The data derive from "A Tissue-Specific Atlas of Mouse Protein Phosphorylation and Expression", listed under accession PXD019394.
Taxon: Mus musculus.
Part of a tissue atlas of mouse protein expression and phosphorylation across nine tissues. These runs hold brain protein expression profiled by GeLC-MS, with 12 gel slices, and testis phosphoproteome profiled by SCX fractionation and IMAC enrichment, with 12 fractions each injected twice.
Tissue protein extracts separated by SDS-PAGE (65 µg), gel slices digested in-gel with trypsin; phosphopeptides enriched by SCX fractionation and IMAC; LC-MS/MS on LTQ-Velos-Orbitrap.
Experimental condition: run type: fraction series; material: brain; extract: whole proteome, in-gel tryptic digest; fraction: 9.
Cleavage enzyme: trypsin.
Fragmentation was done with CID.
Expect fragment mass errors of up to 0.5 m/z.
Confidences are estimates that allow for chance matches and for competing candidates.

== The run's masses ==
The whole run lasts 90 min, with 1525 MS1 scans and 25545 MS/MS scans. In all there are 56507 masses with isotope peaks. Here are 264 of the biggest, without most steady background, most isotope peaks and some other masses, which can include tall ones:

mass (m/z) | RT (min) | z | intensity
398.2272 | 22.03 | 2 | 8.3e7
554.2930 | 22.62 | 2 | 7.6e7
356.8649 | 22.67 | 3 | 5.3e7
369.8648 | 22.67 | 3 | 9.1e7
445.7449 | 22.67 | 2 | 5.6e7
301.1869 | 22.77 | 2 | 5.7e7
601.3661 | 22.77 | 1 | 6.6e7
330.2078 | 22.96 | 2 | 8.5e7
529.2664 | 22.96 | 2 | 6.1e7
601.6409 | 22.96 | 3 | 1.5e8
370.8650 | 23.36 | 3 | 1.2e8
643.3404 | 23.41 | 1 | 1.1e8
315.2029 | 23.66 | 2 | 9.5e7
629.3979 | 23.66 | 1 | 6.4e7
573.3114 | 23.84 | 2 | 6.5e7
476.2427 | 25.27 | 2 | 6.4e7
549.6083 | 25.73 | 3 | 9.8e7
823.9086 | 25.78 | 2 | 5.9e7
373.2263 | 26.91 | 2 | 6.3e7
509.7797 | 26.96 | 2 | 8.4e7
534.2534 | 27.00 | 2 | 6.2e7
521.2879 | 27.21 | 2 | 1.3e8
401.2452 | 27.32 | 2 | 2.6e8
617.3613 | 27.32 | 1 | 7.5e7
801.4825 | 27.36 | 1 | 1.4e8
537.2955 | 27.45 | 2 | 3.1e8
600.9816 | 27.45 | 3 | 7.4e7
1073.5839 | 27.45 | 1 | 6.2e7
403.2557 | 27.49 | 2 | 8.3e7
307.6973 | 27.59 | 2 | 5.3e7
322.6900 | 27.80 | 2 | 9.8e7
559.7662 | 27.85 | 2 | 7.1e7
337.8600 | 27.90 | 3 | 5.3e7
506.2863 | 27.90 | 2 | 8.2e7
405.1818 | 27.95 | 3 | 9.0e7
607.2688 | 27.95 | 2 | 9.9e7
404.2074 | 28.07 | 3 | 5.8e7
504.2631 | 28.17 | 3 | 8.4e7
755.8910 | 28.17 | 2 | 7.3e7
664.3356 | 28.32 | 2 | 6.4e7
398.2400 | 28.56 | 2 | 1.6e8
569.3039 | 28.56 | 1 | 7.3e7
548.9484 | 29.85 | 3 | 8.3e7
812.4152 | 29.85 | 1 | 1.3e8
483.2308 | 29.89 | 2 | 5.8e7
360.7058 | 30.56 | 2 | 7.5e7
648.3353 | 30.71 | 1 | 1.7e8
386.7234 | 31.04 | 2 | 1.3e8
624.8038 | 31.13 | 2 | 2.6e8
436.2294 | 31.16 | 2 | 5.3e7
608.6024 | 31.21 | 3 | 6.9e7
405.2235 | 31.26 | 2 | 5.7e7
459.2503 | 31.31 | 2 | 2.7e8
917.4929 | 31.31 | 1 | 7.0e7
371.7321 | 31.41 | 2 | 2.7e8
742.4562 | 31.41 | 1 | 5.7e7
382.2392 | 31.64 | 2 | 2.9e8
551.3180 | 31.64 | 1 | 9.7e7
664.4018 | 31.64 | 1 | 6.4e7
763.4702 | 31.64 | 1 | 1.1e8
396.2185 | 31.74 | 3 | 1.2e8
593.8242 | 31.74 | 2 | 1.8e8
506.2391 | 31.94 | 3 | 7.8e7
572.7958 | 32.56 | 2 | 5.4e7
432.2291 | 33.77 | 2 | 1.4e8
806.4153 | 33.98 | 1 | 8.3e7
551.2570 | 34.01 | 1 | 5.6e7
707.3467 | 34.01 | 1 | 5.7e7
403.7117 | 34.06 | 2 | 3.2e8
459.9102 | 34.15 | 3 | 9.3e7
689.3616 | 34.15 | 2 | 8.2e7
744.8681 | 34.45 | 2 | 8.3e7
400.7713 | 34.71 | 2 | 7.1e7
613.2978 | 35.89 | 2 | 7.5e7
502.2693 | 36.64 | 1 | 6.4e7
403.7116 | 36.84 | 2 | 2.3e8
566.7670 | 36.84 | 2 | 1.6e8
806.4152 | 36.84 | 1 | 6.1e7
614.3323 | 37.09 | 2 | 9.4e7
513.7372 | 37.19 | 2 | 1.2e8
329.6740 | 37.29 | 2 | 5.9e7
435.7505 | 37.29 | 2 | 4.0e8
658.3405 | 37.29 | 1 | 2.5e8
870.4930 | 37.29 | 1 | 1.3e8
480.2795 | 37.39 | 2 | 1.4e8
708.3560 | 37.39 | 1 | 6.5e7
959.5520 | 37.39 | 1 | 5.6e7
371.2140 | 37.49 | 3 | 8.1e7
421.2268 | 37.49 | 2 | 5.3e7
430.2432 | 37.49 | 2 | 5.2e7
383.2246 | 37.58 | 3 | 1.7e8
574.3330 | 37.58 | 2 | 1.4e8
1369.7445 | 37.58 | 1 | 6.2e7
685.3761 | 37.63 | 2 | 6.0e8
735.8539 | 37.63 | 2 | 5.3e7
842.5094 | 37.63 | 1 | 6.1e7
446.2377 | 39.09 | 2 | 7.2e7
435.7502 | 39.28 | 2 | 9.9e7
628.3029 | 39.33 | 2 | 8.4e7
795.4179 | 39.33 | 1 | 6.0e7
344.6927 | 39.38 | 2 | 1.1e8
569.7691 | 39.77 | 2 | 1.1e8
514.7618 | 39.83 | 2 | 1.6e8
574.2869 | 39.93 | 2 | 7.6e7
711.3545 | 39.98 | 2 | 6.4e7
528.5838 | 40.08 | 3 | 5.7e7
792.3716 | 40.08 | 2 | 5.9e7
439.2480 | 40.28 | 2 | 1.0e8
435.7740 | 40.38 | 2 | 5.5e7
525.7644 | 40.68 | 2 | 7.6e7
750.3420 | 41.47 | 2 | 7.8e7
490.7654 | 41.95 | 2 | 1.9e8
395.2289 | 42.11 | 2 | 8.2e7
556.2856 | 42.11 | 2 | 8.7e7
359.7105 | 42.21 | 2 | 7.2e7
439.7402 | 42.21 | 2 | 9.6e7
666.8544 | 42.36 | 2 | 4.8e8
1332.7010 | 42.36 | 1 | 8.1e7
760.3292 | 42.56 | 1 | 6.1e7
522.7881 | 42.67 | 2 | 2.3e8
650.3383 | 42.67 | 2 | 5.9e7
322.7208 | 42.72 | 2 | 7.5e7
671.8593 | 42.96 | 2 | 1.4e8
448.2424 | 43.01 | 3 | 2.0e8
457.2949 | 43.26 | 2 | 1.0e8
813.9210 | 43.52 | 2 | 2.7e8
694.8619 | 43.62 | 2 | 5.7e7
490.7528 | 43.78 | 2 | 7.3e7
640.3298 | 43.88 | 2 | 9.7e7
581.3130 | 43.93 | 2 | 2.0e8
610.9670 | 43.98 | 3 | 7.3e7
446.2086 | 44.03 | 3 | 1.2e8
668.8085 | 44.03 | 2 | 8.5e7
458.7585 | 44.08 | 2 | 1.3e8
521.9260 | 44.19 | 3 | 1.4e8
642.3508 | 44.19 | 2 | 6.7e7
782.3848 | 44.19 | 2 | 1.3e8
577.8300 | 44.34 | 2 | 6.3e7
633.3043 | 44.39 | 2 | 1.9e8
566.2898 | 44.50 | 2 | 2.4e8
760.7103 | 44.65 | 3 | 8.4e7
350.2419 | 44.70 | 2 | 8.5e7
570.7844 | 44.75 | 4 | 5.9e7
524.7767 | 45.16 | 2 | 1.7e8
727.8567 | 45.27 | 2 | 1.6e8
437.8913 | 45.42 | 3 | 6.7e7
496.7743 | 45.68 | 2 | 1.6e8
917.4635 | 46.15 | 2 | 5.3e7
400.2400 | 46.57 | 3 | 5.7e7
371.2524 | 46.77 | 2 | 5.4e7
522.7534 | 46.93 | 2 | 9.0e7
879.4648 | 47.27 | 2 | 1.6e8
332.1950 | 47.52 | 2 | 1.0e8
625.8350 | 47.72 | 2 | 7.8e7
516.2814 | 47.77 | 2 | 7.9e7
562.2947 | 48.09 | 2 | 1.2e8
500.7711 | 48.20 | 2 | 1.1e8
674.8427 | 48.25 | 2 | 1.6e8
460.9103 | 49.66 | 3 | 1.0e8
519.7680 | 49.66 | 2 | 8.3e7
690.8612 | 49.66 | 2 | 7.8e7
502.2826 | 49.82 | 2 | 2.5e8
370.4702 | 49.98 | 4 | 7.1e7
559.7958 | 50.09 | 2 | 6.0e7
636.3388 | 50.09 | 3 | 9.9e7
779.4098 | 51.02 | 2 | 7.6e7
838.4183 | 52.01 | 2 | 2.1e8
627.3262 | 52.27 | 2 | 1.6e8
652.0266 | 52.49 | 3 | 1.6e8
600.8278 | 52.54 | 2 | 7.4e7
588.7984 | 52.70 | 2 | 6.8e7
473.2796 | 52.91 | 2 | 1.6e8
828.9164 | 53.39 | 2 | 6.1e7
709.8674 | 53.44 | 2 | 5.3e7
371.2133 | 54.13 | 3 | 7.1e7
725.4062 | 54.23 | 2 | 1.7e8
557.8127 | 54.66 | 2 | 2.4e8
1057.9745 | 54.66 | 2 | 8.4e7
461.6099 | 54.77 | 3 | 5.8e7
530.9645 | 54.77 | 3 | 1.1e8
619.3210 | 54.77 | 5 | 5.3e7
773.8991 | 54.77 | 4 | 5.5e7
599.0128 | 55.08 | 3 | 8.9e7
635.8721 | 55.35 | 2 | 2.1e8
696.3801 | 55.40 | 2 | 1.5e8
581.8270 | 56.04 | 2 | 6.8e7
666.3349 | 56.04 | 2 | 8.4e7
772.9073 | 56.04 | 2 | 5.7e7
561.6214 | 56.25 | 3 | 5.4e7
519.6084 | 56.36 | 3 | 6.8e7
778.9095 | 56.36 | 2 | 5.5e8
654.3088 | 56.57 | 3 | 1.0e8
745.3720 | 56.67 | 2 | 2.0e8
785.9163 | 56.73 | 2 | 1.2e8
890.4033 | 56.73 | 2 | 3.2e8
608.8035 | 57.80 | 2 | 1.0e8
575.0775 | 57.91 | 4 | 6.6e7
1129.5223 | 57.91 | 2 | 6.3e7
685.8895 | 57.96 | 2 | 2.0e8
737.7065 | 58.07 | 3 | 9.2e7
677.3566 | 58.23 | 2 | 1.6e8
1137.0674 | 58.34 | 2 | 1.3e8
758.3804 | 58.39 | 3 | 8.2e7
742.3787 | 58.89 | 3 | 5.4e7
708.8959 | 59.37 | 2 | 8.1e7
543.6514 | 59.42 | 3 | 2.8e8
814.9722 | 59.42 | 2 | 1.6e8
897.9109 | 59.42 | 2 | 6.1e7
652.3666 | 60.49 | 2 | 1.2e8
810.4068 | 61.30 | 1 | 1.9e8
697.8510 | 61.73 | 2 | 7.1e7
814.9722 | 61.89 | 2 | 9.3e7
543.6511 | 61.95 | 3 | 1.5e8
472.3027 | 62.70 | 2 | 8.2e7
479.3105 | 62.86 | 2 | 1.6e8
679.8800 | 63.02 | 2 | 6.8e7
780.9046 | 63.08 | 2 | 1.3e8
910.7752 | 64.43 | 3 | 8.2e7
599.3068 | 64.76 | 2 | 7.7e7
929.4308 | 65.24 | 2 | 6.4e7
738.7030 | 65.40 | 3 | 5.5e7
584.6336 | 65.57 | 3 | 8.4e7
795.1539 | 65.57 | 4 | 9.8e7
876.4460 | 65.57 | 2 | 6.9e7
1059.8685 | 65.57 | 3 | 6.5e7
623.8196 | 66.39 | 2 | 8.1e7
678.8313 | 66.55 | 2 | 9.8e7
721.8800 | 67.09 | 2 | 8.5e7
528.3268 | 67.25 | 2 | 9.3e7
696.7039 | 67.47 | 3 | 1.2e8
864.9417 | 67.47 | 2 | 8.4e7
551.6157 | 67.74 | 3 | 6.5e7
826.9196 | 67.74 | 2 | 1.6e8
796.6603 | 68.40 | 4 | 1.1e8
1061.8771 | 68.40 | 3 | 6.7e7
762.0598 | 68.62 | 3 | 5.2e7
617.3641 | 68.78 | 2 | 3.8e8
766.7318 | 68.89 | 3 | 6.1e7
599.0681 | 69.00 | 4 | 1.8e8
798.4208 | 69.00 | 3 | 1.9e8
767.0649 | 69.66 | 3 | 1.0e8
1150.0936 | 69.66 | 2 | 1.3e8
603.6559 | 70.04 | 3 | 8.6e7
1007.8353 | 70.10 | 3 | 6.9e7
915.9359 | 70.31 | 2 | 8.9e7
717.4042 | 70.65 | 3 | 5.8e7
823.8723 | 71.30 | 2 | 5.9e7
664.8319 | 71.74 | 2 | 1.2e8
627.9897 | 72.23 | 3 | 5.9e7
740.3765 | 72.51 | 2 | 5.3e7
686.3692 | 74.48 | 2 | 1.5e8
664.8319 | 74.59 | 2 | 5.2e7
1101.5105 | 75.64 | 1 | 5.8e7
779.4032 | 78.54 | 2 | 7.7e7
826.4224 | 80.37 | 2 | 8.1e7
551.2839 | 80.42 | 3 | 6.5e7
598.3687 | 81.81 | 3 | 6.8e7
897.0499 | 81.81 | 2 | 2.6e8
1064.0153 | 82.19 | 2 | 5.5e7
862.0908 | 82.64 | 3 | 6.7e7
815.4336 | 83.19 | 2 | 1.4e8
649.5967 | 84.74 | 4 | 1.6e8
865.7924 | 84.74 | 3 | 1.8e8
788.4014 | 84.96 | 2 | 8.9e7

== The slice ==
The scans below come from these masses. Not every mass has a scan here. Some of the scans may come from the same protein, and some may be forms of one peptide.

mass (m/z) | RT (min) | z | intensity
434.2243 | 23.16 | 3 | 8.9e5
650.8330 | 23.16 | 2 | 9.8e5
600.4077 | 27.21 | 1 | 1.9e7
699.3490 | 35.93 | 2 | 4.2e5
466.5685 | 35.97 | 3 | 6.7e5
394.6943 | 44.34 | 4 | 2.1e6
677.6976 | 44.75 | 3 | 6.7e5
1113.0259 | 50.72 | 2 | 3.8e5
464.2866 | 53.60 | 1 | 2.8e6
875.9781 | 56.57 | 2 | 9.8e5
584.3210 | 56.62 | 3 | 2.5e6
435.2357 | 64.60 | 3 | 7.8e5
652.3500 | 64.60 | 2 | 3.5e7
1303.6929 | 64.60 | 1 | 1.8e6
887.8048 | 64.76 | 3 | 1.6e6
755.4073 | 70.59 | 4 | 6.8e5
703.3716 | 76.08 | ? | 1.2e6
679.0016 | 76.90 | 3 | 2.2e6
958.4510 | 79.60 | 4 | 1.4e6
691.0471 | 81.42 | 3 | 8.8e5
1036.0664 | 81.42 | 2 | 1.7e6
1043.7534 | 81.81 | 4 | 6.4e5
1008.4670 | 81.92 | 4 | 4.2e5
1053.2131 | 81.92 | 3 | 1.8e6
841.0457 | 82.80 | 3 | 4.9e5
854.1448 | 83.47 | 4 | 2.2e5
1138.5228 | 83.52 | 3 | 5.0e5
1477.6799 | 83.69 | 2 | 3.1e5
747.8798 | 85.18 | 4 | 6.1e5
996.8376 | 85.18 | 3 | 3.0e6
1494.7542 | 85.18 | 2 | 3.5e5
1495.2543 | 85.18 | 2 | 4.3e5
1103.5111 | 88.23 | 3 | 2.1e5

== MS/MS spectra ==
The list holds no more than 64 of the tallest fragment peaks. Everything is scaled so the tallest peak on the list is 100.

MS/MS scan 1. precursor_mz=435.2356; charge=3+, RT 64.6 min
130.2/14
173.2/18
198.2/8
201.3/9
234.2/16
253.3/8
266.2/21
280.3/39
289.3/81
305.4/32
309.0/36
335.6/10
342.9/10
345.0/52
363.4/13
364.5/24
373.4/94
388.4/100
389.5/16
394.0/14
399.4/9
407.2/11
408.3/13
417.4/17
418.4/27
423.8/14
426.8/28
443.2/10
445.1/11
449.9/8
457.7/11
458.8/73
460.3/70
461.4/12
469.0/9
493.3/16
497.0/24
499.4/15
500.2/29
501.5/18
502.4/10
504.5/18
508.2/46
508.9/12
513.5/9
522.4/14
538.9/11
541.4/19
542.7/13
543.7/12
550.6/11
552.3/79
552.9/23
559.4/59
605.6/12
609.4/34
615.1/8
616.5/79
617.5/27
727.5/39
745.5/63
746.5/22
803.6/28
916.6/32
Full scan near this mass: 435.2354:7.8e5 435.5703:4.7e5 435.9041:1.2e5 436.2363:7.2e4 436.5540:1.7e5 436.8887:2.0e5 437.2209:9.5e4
Assigned peaks: 289.3: y3 +AAK; 388.4: y4 +V; 501.5: y5 +L; 616.5: y6 +D; 309.0: y6(2+); 745.5: y7 +E; 373.4: y7(2+); 552.3: y11(2+); 201.3: b2 +SL; 460.3: b5 +GMA; 559.4: b6 +V; 280.3: b6(2+); 345.0: b7(2+) +E; 803.6: b8 +D; 916.6: b9 +L; 508.2: b10(2+) +V; 173.2: a2; 461.4: b5 13C; 617.5: y6 13C; 746.5: y7 13C
Peptide matches: {"SLGMAVEDLVAAK": 0.99}
Protein: Ketimine reductase mu-crystallin (Crym, O54983)

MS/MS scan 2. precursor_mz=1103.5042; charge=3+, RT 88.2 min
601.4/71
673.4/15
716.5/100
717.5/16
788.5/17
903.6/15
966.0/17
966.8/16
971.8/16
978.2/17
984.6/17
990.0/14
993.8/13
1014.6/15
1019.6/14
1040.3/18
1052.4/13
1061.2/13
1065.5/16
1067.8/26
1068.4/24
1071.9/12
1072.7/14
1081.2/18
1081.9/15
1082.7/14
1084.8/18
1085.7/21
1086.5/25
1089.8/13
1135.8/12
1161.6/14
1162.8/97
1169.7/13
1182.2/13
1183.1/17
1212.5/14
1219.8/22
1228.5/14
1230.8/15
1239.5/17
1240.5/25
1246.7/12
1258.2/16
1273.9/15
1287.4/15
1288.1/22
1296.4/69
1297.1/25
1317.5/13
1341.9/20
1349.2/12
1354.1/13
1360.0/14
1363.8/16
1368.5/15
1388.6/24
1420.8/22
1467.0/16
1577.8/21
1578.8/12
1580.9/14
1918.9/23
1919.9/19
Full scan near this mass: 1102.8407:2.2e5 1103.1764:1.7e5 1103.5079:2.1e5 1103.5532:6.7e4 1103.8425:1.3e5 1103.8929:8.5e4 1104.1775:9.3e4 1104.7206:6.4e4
Assigned peaks: 716.5: y6; 1273.9: y11; 1388.6: y12 +D; 1161.6: b10; 1577.8: b14; 903.6: b16(2+) +DL; 1918.9: b17 +I; 1061.2: b19(2+) +DS; 1183.1: b21(2+) +DE; 1239.5: b22(2+) +L; 1296.4: b23(2+) +L; 1467.0: b26(2+) +DPE; 1580.9: b28(2+) +DL; 1169.7: y10-NH3; 1014.6: b9-H2O; 1230.8: b22-H2O(2+); 1287.4: b23-H2O(2+); 601.4: y5 or b5; 717.5: y6 13C; 1578.8: b14 13C; 1919.9: b17 13C
Peptide matches: {"LWTLSANDMEDDSVDLIDSDELLDPEDLK with an M+2 precursor": 0.75, "LWTLSAN(+0.98)DMEDDSVDLIDSDELLDPEDLK with an M+1 precursor": 0.15}
The extra dalton could be deamidation or an isotope peak.
Protein: Anamorsin (Ciapin1, Q8WTY4)

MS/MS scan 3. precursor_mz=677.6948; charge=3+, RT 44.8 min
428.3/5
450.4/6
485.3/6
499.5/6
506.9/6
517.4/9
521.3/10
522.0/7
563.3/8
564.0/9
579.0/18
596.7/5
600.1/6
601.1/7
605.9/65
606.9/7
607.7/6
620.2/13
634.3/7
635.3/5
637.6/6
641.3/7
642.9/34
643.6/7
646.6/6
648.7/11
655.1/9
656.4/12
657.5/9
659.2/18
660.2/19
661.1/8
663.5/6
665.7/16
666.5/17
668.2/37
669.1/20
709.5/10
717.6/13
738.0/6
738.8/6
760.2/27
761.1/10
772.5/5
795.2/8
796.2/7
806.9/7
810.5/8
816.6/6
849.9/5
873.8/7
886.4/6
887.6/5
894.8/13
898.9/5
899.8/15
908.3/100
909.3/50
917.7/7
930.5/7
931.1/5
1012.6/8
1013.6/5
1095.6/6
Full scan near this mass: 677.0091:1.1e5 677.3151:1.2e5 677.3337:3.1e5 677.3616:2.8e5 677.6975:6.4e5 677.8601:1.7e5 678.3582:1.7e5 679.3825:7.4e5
Assigned peaks: 517.4: y5; 717.6: y7 +SI; 917.7: y9 +SL; 738.0: y14(2+); 908.3: y17(2+) +PQD; 605.9: y17(3+); 886.4: b8; 564.0: y11-H2O(2+); 648.7: y18(3+) or b12-H2O(2+)
Peptide matches: {"SKPQDSDKLNSLSIPSVSK with an M+1 precursor": 0.55, "SKPQDSDKLN(+0.98)SLSIPSVSK": 0.20, "SKPQ(+0.98)DSDKLNSLSIPSVSK": 0.10}
Protein: Guided entry of tail-anchored proteins factor CAMLG (Camlg, P49070)

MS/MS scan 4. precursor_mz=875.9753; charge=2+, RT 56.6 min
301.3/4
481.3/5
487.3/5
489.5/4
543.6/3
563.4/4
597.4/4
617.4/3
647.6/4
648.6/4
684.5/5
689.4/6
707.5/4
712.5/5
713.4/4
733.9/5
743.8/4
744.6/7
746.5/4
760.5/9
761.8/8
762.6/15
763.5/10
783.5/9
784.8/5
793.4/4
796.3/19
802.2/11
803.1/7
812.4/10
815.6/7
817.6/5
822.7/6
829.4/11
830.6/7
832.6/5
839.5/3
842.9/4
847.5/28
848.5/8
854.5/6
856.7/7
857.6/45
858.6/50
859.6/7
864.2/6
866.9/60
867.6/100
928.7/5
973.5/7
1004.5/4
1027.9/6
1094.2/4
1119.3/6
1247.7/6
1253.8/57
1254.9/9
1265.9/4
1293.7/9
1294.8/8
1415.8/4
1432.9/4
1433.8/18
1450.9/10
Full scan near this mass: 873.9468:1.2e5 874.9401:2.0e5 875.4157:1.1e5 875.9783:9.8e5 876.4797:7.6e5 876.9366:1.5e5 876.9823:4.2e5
Assigned peaks: 301.3: y3 +PGK; 487.3: y4 +W; 815.6: y7 +SIQ; 1253.8: y11; 783.5: y14(2+) +PSK; 812.4: y15(2+) +G; 1450.9: b13; 597.4: y5-H2O; 481.3: b5-NH3; 707.5: b7-NH3; 1247.7: b12-NH3; 1432.9: b13-H2O; 1433.8: b13-NH3; 866.9: parent-H2O(2+); 1254.9: y11 13C
Peptide matches: {"QGPSKPEVLSIQWPGK": 0.99}
Protein: N-terminal EF-hand calcium-binding protein 1 (Necab1, Q8BG18)

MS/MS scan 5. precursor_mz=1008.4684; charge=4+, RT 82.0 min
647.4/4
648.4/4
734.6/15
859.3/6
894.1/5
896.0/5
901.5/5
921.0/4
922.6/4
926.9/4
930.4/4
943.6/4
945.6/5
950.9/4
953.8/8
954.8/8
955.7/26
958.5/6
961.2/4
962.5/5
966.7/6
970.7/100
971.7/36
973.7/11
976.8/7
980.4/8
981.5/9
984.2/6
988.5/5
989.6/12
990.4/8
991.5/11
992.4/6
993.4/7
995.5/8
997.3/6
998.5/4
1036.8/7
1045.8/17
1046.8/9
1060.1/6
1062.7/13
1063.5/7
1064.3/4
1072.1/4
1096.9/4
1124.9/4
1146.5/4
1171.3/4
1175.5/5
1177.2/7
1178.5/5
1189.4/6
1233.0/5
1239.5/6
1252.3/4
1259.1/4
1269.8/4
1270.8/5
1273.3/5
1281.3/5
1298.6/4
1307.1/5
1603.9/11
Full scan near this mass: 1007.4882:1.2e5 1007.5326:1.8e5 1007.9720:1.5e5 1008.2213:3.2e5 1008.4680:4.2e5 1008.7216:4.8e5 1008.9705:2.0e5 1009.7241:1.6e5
Assigned peaks: 734.6: y11(2+); 1062.7: y17(2+); 1233.0: y20(2+) +LDI; 1178.5: b11; 953.8: b18(2+); 1045.8: b20(2+) +LA; 988.5: b9-H2O; 989.6: b9-NH3; 990.4: b9-NH3 13C
Peptide matches: {"DNLHQIDAVDGPAAFLDILAPPYDPEDGRDC(+57.02)HYYR with an M+2 precursor": 0.55}
Protein: 2-aminoethanethiol dioxygenase (Ado, Q6PDY2), if the peptide is right

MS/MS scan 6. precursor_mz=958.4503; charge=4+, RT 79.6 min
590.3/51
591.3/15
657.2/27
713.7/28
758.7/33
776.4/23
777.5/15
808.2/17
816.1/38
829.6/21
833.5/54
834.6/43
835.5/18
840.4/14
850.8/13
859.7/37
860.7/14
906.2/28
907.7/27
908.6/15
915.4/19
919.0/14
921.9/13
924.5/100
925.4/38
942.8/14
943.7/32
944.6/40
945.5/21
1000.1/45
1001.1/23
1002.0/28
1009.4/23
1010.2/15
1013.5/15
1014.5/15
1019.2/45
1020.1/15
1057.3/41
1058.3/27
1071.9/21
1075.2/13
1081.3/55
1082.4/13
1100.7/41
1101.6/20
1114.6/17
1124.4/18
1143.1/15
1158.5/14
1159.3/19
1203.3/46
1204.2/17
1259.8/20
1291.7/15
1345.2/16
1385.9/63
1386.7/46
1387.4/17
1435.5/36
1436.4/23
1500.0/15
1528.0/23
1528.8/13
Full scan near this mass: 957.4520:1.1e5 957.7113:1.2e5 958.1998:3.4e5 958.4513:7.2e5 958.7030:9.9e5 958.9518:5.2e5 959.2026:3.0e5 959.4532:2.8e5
Assigned peaks: 590.3: y5; 776.4: y6 +W; 833.5: y7 +G; 1009.4: y17(2+); 1203.3: y20(2+) +C(+57.02)DL; 1345.2: y23(2+) +GLL; 829.6: b7; 657.2: b12(2+); 713.7: b13(2+) +L; 907.7: b16(2+) +C(+57.02)DL; 1057.3: b18(2+) +LW; 1100.7: b19(2+) +S; 1385.9: b24(2+); 924.5: b24(3+); 1435.5: b25(2+) +V; 1500.0: b26(2+) +Q(+0.98); 1019.2: b27(3+) +G; 1081.3: b28(3+) +W; 1114.6: y19-H2O(2+) or a10; 1158.5: y10-H2O or b20(2+); 591.3: y5 13C; 777.5: y6 13C
Peptide matches: {"IM(+15.99)RPTDVPDTGLLC(+57.02)DLLWSDPDKDVQ(+0.98)GWGENDR": 0.20, "IM(+15.99)RPTDVPDTGLLC(+57.02)DLLWSDPDKDVQGWGENDR with an M+1 precursor": 0.10, "IM(+15.99)RPTDVPDTGLLC(+57.02)DLLWSDPDKDVQGWGEN(+0.98)DR": 0.05}
Protein: Serine/threonine-protein phosphatase PP1-beta catalytic subunit (Ppp1cb, P62141), if the peptide is right

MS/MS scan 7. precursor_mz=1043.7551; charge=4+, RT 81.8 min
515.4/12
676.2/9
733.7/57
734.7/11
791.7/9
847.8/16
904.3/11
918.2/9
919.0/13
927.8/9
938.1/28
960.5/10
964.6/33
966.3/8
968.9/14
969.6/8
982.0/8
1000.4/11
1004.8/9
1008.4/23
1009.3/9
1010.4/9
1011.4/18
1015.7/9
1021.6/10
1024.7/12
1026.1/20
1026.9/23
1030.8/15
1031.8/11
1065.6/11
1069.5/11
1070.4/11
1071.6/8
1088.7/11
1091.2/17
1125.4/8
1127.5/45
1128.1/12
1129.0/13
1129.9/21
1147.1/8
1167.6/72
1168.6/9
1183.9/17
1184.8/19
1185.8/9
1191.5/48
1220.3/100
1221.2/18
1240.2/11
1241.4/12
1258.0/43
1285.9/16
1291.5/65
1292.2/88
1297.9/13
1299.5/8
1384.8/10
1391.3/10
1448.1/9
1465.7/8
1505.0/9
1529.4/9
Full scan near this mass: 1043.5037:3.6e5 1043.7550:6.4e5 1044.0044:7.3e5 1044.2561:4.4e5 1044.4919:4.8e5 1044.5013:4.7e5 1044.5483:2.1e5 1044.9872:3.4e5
Assigned peaks: 515.4: y5; 1465.7: y13; 733.7: y13(2+); 1026.1: y18(2+); 1069.5: y19(2+) +S; 1127.5: y20(2+) +D; 1183.9: y21(2+) +I; 1297.9: y23(2+) +DL; 1448.1: y26(2+) +DSV; 1167.6: y31(3+); 1220.3: y33(3+) +SA; 1258.0: y34(3+) +L; 1291.5: y35(3+) +T
Peptide matches: {"LWTLSANDMEDDSVDLIDSDELLDPEDLKRPDPASLK with an M+1 precursor": 0.70, "LWTLSAN(+0.98)DMEDDSVDLIDSDELLDPEDLKRPDPASLK": 0.10}
The extra dalton could be deamidation or an isotope peak.
Protein: Anamorsin (Ciapin1, Q8WTY4), if the peptide is right

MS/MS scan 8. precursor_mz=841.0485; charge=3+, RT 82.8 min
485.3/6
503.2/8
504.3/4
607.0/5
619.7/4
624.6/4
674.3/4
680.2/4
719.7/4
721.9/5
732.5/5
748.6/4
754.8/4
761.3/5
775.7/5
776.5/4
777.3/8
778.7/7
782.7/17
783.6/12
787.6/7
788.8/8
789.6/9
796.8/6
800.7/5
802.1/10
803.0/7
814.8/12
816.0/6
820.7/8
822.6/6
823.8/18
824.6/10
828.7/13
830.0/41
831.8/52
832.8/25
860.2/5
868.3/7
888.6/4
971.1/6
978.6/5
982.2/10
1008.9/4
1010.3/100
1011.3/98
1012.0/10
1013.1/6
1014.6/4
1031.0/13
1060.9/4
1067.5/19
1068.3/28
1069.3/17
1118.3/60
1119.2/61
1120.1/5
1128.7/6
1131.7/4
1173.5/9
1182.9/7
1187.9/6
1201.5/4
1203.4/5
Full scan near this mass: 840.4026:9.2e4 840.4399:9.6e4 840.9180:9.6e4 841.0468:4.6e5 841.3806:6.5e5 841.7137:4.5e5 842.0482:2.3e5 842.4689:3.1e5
Assigned peaks: no assignments
Peptide matches: none found

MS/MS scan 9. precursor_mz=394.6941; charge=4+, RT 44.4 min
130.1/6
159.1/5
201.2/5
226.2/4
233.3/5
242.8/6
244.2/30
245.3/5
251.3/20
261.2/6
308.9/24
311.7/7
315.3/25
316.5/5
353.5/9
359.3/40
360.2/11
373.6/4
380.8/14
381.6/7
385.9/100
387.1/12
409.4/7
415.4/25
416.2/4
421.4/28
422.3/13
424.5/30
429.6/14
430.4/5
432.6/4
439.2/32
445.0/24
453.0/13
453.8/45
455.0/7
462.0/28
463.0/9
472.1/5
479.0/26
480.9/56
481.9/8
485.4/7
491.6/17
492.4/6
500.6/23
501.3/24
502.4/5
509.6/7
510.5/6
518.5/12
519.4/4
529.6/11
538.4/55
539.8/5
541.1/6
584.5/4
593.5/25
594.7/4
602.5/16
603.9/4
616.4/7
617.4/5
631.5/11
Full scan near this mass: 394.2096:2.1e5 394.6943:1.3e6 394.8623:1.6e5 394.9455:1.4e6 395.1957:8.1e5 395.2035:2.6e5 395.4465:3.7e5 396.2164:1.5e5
Assigned peaks: 480.9: y7(2+); 538.4: y8(2+) +D; 359.3: y8(3+); 631.5: y10(2+) +GE; 421.4: y10(3+); 501.3: b6; 308.9: b7(2+) +D; 159.1: imm. W; 502.4: b6 13C
Peptide matches: {"AAGDGEDWRKDSLR": 0.60}
Protein: Uncharacterized protein C3orf62 homolog (Q9D9C7), if the peptide is right

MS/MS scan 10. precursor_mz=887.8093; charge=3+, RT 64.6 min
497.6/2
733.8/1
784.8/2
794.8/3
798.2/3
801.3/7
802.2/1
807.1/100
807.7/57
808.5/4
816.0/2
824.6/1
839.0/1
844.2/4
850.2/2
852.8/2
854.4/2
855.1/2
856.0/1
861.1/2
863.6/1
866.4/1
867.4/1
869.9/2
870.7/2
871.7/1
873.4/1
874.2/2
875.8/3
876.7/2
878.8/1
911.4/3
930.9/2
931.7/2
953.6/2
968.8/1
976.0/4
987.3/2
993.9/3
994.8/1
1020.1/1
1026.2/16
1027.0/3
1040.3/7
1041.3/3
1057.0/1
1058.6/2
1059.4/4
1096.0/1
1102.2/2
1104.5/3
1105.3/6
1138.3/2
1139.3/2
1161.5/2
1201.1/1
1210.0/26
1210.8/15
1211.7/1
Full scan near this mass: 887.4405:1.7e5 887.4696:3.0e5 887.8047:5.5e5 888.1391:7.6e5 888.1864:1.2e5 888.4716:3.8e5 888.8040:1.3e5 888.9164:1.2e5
Assigned peaks: 855.1: y14(2+); 911.4: y15(2+) +I; 976.0: y16(2+) +E; 1105.3: y18(2+) +EE; 1210.0: y20(2+) +PL; 807.1: y20(3+)
Peptide matches: {"LEPLEEEIIEEN(+0.98)TKPHIMLVQR": 0.45, "LEPLEEEIIEENTKPHIMLVQ(+0.98)R": 0.25, "LEPLEEEIIEENTKPHIMLVQR with an M+1 precursor": 0.20}
The extra dalton could be deamidation or an isotope peak.
Protein: N-terminal EF-hand calcium-binding protein 1 (Necab1, Q8BG18)

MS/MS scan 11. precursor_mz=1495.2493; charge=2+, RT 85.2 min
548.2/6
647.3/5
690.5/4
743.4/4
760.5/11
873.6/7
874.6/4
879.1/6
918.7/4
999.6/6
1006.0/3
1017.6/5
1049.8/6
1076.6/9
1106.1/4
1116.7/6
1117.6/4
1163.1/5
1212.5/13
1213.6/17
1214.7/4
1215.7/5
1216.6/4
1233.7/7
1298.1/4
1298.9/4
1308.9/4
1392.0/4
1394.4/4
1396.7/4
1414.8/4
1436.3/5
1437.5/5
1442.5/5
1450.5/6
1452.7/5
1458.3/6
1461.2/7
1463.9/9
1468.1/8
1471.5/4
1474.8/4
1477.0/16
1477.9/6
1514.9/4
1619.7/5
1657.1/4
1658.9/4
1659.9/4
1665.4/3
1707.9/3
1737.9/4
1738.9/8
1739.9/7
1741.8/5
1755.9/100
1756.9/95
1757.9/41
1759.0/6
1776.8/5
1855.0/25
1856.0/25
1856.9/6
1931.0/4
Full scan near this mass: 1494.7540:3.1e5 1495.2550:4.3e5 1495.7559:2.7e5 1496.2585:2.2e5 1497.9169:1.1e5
Assigned peaks: 690.5: y6; 1076.6: y10; 1213.6: y11 +H; 1514.9: y14 +TSL; 1658.9: y16 +GS; 1755.9: y17 +P; 1855.0: y18 +V; 1106.1: y22(2+); 1212.5: y24(2+) +VI; 1233.7: b12; 1474.8: b15 +PGS; 1396.7: y13-NH3; 1737.9: y17-H2O; 1738.9: y17-NH3; 548.2: b5-H2O; 647.3: b6-H2O; 760.5: b7-H2O; 873.6: b8-H2O; 1017.6: b10-H2O; 1116.7: b11-H2O; 1215.7: b12-H2O; 874.6: b8-H2O 13C; 1214.7: y11 13C; 1216.6: b12-H2O 13C; 1659.9: y16 13C; 1739.9: y17-NH3 13C; 1756.9: y17 13C; 1856.0: y18 13C
Peptide matches: {"ESSFDVILSGVVPGSTSLHSAEVLAEMAR with an M+1 precursor": 0.90}
Protein: Anamorsin (Ciapin1, Q8WTY4)

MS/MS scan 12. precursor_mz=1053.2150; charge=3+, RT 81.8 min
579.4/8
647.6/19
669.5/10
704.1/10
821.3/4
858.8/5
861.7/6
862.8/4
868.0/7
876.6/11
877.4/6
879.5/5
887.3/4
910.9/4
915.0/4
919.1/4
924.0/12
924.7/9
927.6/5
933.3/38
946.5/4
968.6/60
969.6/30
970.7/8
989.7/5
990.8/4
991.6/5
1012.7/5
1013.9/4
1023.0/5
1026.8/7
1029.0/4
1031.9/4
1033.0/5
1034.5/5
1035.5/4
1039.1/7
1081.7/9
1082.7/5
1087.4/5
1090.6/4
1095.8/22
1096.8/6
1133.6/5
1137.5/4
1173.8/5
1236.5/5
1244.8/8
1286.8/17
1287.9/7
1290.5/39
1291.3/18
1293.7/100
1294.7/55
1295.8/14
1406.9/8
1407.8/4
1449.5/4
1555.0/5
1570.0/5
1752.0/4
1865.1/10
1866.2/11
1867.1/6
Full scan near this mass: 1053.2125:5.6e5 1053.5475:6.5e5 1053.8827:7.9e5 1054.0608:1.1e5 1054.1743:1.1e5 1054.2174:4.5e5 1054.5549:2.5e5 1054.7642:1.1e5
Assigned peaks: 669.5: y5; 968.6: y8 +PTT; 1081.7: y9 +L; 647.6: y11(2+) +PD; 1406.9: y12 +L; 704.1: y12(2+); 1290.5: y22(2+); 579.4: b5; 1752.0: b15; 1865.1: b16 +L; 933.3: b16(2+); 1039.1: b18(2+) +PD; 1095.8: b19(2+) +L; 924.0: b16-H2O(2+); 876.6: b8 or b15(2+); 1293.7: y11 or b23(2+); 969.6: y8 13C; 1082.7: y9 13C; 1407.8: y12 13C; 1866.2: b16 13C
Peptide matches: {"YLSSQPSIQKPEVFFLPDLPTTPYFSR": 0.90}
Protein: Aspartate beta-hydroxylase domain-containing protein 2 (Asphd2, Q80VP9)

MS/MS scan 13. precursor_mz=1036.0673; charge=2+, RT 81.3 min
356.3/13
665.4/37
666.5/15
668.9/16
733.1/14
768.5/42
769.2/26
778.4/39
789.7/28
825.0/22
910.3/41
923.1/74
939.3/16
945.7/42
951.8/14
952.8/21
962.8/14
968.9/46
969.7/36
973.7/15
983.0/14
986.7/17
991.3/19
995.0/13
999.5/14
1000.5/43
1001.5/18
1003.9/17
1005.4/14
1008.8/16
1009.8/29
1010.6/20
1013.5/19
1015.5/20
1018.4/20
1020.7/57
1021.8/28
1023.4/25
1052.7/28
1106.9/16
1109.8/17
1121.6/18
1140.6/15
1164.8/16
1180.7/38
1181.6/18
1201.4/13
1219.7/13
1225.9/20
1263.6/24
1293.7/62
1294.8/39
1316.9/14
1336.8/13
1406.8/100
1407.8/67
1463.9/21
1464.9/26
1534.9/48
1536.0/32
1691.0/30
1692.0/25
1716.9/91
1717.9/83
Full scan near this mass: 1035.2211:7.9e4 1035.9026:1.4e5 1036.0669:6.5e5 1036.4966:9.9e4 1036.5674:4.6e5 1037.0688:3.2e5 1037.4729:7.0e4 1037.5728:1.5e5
Assigned peaks: 665.4: y7; 778.4: y8 +L; 1164.8: y11 +LC(+57.02)I; 1263.6: y12 +V; 1716.9: y17; 923.1: y18(2+) +K; 1020.7: b10; 1180.7: b11 +C(+57.02); 1293.7: b12 +I; 1406.8: b13 +L; 1463.9: b14 +G; 1534.9: b15 +A; 1691.0: b17 +GV; 910.3: b18(2+) +Q; 945.7: b19(2+) +A; 666.5: y7 13C; 1021.8: b10 13C; 1181.6: b11 13C; 1294.8: b12 13C; 1407.8: b13 13C; 1536.0: b15 13C; 1692.0: b17 13C; 1717.9: y17 13C
Peptide matches: {"LLKPPGSDVLC(+57.02)ILGAGVQAY": 0.99}
Protein: Ketimine reductase mu-crystallin (Crym, O54983)

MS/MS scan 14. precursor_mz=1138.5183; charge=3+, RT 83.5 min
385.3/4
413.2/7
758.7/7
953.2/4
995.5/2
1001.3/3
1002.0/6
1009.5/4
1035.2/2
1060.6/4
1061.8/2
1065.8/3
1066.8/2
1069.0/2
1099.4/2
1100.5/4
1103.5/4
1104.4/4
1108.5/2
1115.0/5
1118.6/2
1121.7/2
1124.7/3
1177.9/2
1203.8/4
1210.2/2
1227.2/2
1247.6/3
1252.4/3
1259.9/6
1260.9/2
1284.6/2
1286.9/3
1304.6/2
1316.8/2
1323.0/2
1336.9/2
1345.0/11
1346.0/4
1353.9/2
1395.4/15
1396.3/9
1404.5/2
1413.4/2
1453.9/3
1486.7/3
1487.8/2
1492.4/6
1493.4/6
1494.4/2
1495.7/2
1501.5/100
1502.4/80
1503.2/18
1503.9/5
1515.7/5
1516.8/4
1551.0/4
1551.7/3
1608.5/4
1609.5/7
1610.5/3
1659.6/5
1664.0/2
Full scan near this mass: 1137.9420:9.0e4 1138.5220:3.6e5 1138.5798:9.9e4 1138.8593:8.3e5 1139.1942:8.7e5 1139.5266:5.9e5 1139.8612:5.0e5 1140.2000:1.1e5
Assigned peaks: 1060.6: y9; 1515.7: y13; 1065.8: y18(2+); 1345.0: y23(2+); 1395.4: y24(2+) +T; 1501.5: y26(2+) +PD; 1551.0: y27(2+) +V; 1608.5: y28(2+) +D; 413.2: b4; 1009.5: b10; 1284.6: b12 +C(+57.02)D; 1177.9: b21(2+); 1061.8: y9 13C; 1516.8: y13 13C
Peptide matches: {"PTDVPDTGLLC(+57.02)DLLWSDPDKDVQGWGENDR": 0.90}
Protein: Serine/threonine-protein phosphatase PP1-beta catalytic subunit (Ppp1cb, P62141)

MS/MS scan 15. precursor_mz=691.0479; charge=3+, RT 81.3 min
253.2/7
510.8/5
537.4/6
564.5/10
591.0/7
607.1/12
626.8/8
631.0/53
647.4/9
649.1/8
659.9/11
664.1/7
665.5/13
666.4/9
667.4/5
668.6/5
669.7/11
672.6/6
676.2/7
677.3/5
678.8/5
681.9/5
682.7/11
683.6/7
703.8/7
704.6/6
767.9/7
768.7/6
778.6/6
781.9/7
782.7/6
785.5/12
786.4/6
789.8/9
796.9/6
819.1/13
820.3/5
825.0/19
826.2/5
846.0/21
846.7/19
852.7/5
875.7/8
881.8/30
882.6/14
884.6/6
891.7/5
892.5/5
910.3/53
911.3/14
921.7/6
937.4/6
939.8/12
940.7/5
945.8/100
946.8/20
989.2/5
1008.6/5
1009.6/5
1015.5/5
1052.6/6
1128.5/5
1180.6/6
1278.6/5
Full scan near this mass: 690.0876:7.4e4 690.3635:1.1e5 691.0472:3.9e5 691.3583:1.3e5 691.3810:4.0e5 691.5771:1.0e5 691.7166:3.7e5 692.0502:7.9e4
Same neutral mass as scan 13, at another charge and at about the same time. The peaks in common include that scan's b11, b18(2+), b19(2+), y7 and y8.
Assigned peaks: 253.2: y2 +AY; 537.4: y5 +GVQ; 665.5: y7 +GA; 778.6: y8 +L; 510.8: b10(2+); 1180.6: b11 +C(+57.02); 591.0: b11(2+); 647.4: b12(2+) +I; 703.8: b13(2+) +L; 767.9: b15(2+) +GA; 846.0: b17(2+) +GV; 910.3: b18(2+) +Q; 945.8: b19(2+) +A
Peptide matches: {"LLKPPGSDVLC(+57.02)ILGAGVQAY": 0.90}
Protein: Ketimine reductase mu-crystallin (Crym, O54983)

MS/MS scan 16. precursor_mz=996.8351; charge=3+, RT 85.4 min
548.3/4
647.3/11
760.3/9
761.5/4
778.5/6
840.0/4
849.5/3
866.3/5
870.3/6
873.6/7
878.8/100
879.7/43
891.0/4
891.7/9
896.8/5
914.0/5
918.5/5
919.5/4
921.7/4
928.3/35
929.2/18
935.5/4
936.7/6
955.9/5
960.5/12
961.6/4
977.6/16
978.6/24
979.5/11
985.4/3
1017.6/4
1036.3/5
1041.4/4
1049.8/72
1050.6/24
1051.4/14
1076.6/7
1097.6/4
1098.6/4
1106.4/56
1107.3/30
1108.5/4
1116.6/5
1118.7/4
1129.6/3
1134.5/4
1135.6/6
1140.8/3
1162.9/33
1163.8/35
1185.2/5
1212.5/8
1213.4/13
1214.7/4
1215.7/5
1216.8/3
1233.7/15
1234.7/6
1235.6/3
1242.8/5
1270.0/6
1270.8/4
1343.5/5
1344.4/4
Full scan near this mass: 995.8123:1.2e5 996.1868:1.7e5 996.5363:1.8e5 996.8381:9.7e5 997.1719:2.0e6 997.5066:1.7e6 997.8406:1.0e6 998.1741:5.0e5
Assigned peaks: 918.5: y8; 1076.6: y10 +SA; 878.8: y17(2+); 928.3: y18(2+) +V; 977.6: y19(2+) +V; 1049.8: y21(2+) +SG; 1106.4: y22(2+) +L; 1162.9: y23(2+) +I; 1343.5: y26(2+) +FDV; 778.5: b7; 891.7: b8 +L; 978.6: b9 +S; 1233.7: b12 +GVV; 548.3: b5-H2O; 647.3: b6-H2O; 760.3: b7-H2O; 960.5: b9-H2O; 1017.6: b10-H2O; 1116.6: b11-H2O; 1215.7: b12-H2O; 761.5: b7-H2O 13C; 961.6: b9-H2O 13C; 979.5: b9 13C; 1216.8: b12-H2O 13C; 1234.7: b12 13C
Peptide matches: {"ESSFDVILSGVVPGSTSLHSAEVLAEMAR": 0.90}
Protein: Anamorsin (Ciapin1, Q8WTY4)

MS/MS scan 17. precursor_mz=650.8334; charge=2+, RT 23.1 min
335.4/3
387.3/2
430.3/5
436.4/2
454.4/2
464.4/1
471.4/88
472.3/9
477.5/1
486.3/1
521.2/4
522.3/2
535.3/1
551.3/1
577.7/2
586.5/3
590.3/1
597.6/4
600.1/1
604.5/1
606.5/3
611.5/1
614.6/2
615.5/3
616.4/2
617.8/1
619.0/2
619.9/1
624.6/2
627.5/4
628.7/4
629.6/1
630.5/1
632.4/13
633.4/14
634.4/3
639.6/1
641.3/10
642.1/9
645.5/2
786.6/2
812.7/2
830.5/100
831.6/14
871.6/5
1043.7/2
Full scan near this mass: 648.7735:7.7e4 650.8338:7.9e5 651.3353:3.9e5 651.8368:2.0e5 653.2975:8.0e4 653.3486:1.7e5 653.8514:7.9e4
Assigned peaks: 471.4: y4; 586.5: y5 +D; 871.6: y8 +LTA; 1043.7: y10 +GD; 430.3: b4; 830.5: b8; 454.4: y4-NH3; 627.5: b6-NH3; 472.3: y4 13C; 831.6: b8 13C
Peptide matches: {"TRGDLTADPAQR": 0.99}
Protein: Guided entry of tail-anchored proteins factor CAMLG (Camlg, P49070)

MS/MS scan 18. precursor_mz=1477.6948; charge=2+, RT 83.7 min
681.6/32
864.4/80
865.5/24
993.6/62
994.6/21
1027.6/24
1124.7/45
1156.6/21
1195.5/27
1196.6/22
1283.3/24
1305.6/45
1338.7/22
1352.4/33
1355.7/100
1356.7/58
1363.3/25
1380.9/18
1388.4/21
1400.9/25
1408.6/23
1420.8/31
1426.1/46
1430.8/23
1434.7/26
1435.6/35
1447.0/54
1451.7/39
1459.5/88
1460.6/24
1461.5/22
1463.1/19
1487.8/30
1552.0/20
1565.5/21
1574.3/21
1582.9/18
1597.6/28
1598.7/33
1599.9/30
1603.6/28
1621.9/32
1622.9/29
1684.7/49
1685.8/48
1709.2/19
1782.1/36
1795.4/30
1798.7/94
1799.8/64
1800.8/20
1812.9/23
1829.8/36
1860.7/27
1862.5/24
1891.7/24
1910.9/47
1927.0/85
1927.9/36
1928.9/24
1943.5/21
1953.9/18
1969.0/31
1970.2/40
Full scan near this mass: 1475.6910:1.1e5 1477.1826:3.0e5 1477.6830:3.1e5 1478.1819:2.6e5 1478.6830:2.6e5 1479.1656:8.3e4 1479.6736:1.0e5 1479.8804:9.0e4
Assigned peaks: 864.4: y7; 993.6: y8 +E; 1124.7: y9 +M; 1195.5: y10 +A; 1355.7: y11 +C(+57.02); 1597.6: y13 +LE; 1684.7: y14 +S; 1798.7: y15 +N; 1927.0: y16 +Q; 1305.6: y22(2+); 1027.6: b9; 1598.7: b14; 1829.8: b16 +C(+57.02)A; 1338.7: b12-H2O; 1812.9: b16-NH3; 865.5: y7 13C; 994.6: y8 13C; 1196.6: y10 13C; 1599.9: b14 13C; 1685.8: y14 13C; 1799.8: y15 13C; 1927.9: y16 13C
Peptide matches: {"ETLNQLQSLQNSLEC(+57.02)AMETTEEQTR with an M+1 precursor": 0.90}
Protein: N-terminal EF-hand calcium-binding protein 1 (Necab1, Q8BG18)

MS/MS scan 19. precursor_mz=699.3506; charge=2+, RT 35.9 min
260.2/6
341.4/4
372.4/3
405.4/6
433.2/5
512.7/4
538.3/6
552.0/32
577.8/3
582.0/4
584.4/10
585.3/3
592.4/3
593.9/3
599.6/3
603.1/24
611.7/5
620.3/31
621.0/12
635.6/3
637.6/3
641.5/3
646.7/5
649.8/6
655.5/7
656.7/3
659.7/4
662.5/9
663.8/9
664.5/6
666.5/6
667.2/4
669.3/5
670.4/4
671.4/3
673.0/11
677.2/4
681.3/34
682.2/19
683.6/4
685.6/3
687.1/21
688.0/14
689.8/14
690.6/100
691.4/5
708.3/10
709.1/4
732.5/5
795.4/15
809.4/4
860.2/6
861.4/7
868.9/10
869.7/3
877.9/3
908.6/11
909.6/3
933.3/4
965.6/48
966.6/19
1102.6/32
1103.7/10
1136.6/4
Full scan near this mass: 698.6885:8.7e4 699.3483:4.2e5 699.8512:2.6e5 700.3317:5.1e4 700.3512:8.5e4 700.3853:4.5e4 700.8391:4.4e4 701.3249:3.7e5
Assigned peaks: 538.3: y4; 666.5: y5 +Q; 795.4: y6 +E; 908.6: y7 +L; 965.6: y8 +G; 1102.6: y9 +H; 552.0: y9(2+); 620.3: y10(2+) +H; 433.2: b4; 732.5: b7 +GLE; 1136.6: b10 +QYL; 690.6: parent-H2O(2+); 909.6: y7 13C; 966.6: y8 13C; 1103.7: y9 13C
Peptide matches: {"ASHHGLEQYLSR": 0.99}
Protein: Guided entry of tail-anchored proteins factor CAMLG (Camlg, P49070)

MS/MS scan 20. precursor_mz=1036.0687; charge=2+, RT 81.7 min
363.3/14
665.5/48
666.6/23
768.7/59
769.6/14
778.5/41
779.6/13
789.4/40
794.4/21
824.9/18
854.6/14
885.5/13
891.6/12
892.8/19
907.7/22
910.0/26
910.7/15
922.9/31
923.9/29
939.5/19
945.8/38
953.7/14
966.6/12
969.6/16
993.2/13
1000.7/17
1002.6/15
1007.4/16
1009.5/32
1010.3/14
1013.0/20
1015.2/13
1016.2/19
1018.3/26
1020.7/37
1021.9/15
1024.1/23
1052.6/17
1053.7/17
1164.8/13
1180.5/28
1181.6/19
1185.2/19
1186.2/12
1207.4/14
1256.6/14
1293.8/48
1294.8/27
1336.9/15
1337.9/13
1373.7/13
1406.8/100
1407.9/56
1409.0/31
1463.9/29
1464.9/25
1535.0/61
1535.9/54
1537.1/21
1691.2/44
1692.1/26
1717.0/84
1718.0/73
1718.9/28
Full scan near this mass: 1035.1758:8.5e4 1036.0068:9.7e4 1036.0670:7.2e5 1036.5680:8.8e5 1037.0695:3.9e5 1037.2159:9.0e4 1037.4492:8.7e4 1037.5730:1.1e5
The same neutral mass as scan 15, at another charge and at about the same time. Shared peaks include that scan's b19(2+), y7 and y8.
Assigned peaks: 665.5: y7; 778.5: y8 +L; 891.6: y9 +I; 1164.8: y11 +LC(+57.02); 1717.0: y17; 922.9: y18(2+) +K; 907.7: b9; 1020.7: b10 +L; 1293.8: b12 +C(+57.02)I; 1406.8: b13 +L; 1463.9: b14 +G; 1535.0: b15 +A; 1691.2: b17 +GV; 945.8: b19(2+) +QA; 363.3: y3-H2O; 666.6: y7 13C; 779.6: y8 13C; 1021.9: b10 13C; 1294.8: b12 13C; 1407.9: b13 13C; 1464.9: b14 13C; 1535.9: b15 13C; 1692.1: b17 13C; 1718.0: y17 13C
Peptide matches: {"LLKPPGSDVLC(+57.02)ILGAGVQAY": 0.99}
Protein: Ketimine reductase mu-crystallin (Crym, O54983)

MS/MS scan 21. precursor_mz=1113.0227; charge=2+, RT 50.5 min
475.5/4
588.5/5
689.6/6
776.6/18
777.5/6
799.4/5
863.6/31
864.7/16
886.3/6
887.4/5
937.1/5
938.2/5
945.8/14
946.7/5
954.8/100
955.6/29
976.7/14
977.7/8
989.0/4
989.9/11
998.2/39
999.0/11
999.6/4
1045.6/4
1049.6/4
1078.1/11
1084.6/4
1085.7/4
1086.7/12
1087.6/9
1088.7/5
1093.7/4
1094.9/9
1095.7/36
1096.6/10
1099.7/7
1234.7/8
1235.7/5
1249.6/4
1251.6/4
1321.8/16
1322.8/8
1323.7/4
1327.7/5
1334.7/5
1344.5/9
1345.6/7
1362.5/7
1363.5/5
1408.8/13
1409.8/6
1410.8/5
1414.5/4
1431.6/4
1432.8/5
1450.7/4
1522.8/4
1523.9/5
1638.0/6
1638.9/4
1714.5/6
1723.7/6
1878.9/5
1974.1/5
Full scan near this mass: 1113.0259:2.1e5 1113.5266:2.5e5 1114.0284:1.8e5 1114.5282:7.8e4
Assigned peaks: 475.5: y4; 588.5: y5 +L; 689.6: y6 +T; 776.6: y7 +S; 863.6: y8 +S; 976.7: y9 +L; 1234.7: y11 +EE; 1321.8: y12 +S; 1408.8: y13 +S; 1522.8: y14 +N; 954.8: y18(2+); 998.2: y19(2+) +S; 1249.6: b12; 1878.9: b18; 945.8: y18-H2O(2+); 989.0: y19-H2O(2+); 799.4: b8-H2O; 1344.5: b13-H2O; 1431.6: b14-H2O; 1432.8: b14-NH3; 1974.1: b19-H2O; 1334.7: a13; 777.5: y7 13C; 864.7: y8 13C; 977.7: y9 13C; 1235.7: y11 13C; 1322.8: y12 13C; 1409.8: y13 13C
Peptide matches: {"ETSPSSNNSSEELSSTLQLSK": 0.99}
Protein: N-terminal EF-hand calcium-binding protein 1 (Necab1, Q8BG18)

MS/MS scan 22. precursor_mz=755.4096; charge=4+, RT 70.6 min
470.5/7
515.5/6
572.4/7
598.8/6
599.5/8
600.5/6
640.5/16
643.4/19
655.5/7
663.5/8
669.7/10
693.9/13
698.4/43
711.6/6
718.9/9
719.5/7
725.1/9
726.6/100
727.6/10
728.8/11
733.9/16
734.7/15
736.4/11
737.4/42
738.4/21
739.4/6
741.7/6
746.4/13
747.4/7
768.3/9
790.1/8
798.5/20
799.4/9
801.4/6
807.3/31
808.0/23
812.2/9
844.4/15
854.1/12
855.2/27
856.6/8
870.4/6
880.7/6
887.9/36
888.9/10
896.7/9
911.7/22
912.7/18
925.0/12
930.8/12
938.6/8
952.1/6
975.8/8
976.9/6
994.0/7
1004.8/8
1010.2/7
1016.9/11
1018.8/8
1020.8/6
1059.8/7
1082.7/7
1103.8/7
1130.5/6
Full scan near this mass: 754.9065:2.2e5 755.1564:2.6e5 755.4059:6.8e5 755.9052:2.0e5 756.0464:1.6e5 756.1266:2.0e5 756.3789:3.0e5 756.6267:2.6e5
Assigned peaks: 515.5: y4; 896.7: y7 +HIM; 733.9: y12(2+); 798.5: y13(2+) +E; 855.2: y14(2+) +I; 911.7: y15(2+) +I; 737.4: y18(3+) +EEE; 807.3: y20(3+) +PL; 887.9: y22(3+) +LE; 930.8: y23(3+) +K; 938.6: b8; 598.8: b10(2+) +EE; 655.5: b11(2+) +I
Peptide matches: {"DLKLEPLEEEIIEEN(+0.98)TKPHIMLVQR with an M+1 precursor": 0.80}
Protein: N-terminal EF-hand calcium-binding protein 1 (Necab1, Q8BG18), if the peptide is right

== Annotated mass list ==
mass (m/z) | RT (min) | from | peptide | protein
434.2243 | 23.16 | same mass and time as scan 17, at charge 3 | TRGDLTADPAQR | Camlg
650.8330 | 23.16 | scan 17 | TRGDLTADPAQR | Camlg
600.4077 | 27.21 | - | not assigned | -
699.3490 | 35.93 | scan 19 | ASHHGLEQYLSR | Camlg
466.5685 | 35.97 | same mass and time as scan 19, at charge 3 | ASHHGLEQYLSR | Camlg
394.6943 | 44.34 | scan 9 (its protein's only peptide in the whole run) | AAGDGEDWRKDSLR (uncertain) | Uncharacterized protein C3orf62 homolog (Q9D9C7), if the peptide is right (rests on one peptide)
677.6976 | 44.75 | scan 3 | SKPQDSDKLNSLSIPSVSK with an M+1 precursor (modification uncertain) | Camlg
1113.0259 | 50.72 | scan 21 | ETSPSSNNSSEELSSTLQLSK | Necab1
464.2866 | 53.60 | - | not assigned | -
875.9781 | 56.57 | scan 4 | QGPSKPEVLSIQWPGK | Necab1
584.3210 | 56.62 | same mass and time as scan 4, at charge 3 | QGPSKPEVLSIQWPGK | Necab1
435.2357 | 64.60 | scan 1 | SLGMAVEDLVAAK | Crym
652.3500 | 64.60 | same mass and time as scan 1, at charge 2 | SLGMAVEDLVAAK | Crym
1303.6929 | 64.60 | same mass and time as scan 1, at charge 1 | SLGMAVEDLVAAK | Crym
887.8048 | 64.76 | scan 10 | LEPLEEEIIEEN(+0.98)TKPHIMLVQR (uncertain) | Necab1
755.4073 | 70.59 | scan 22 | DLKLEPLEEEIIEEN(+0.98)TKPHIMLVQR with an M+1 precursor (uncertain) | Necab1, if the peptide is right
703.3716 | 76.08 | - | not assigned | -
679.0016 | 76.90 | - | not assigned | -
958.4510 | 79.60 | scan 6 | IM(+15.99)RPTDVPDTGLLC(+57.02)DLLWSDPDKDVQ(+0.98)GWGENDR (only a guess) | Ppp1cb, if the peptide is right
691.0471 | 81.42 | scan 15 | LLKPPGSDVLC(+57.02)ILGAGVQAY | Crym
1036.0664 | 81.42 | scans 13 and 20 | LLKPPGSDVLC(+57.02)ILGAGVQAY | Crym
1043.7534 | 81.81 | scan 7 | LWTLSANDMEDDSVDLIDSDELLDPEDLKRPDPASLK with an M+1 precursor (uncertain) | Ciapin1, if the peptide is right
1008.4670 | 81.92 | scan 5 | DNLHQIDAVDGPAAFLDILAPPYDPEDGRDC(+57.02)HYYR with an M+2 precursor (uncertain) | Ado, if the peptide is right
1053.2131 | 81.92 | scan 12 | YLSSQPSIQKPEVFFLPDLPTTPYFSR | Asphd2
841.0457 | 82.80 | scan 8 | not assigned | -
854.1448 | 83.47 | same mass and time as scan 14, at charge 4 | PTDVPDTGLLC(+57.02)DLLWSDPDKDVQGWGENDR | Ppp1cb
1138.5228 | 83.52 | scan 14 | PTDVPDTGLLC(+57.02)DLLWSDPDKDVQGWGENDR | Ppp1cb
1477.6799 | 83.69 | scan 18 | ETLNQLQSLQNSLEC(+57.02)AMETTEEQTR with an M+1 precursor | Necab1
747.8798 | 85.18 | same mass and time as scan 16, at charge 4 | ESSFDVILSGVVPGSTSLHSAEVLAEMAR | Ciapin1
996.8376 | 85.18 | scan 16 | ESSFDVILSGVVPGSTSLHSAEVLAEMAR | Ciapin1
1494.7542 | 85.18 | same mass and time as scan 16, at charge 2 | ESSFDVILSGVVPGSTSLHSAEVLAEMAR | Ciapin1
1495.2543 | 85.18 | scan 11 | ESSFDVILSGVVPGSTSLHSAEVLAEMAR with an M+1 precursor | Ciapin1
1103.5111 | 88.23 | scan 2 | LWTLSANDMEDDSVDLIDSDELLDPEDLK with an M+2 precursor (uncertain) | Ciapin1

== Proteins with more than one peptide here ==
- Scans 1, 13, 15 and 20: 2 peptides of Ketimine reductase mu-crystallin (Crym, O54983). These scans cover residues 129-148 and 291-303 of its 313 residues.
- Scans 2, 11 and 16: 2 peptides of Anamorsin (Ciapin1, Q8WTY4). These scans cover residues 57-85 and 195-223 of its 309 residues. Scan 7 may belong here too.
- Scans 3, 17 and 19: 3 peptides of Guided entry of tail-anchored proteins factor CAMLG (Camlg, P49070). These scans cover residues 63-81 and 133-156 of its 294 residues.
- Scans 4, 10, 18 and 21: 4 peptides of N-terminal EF-hand calcium-binding protein 1 (Necab1, Q8BG18). These scans cover residues 6-26, 138-162, 166-181 and 235-256 of its 352 residues. Scan 22 may belong here too.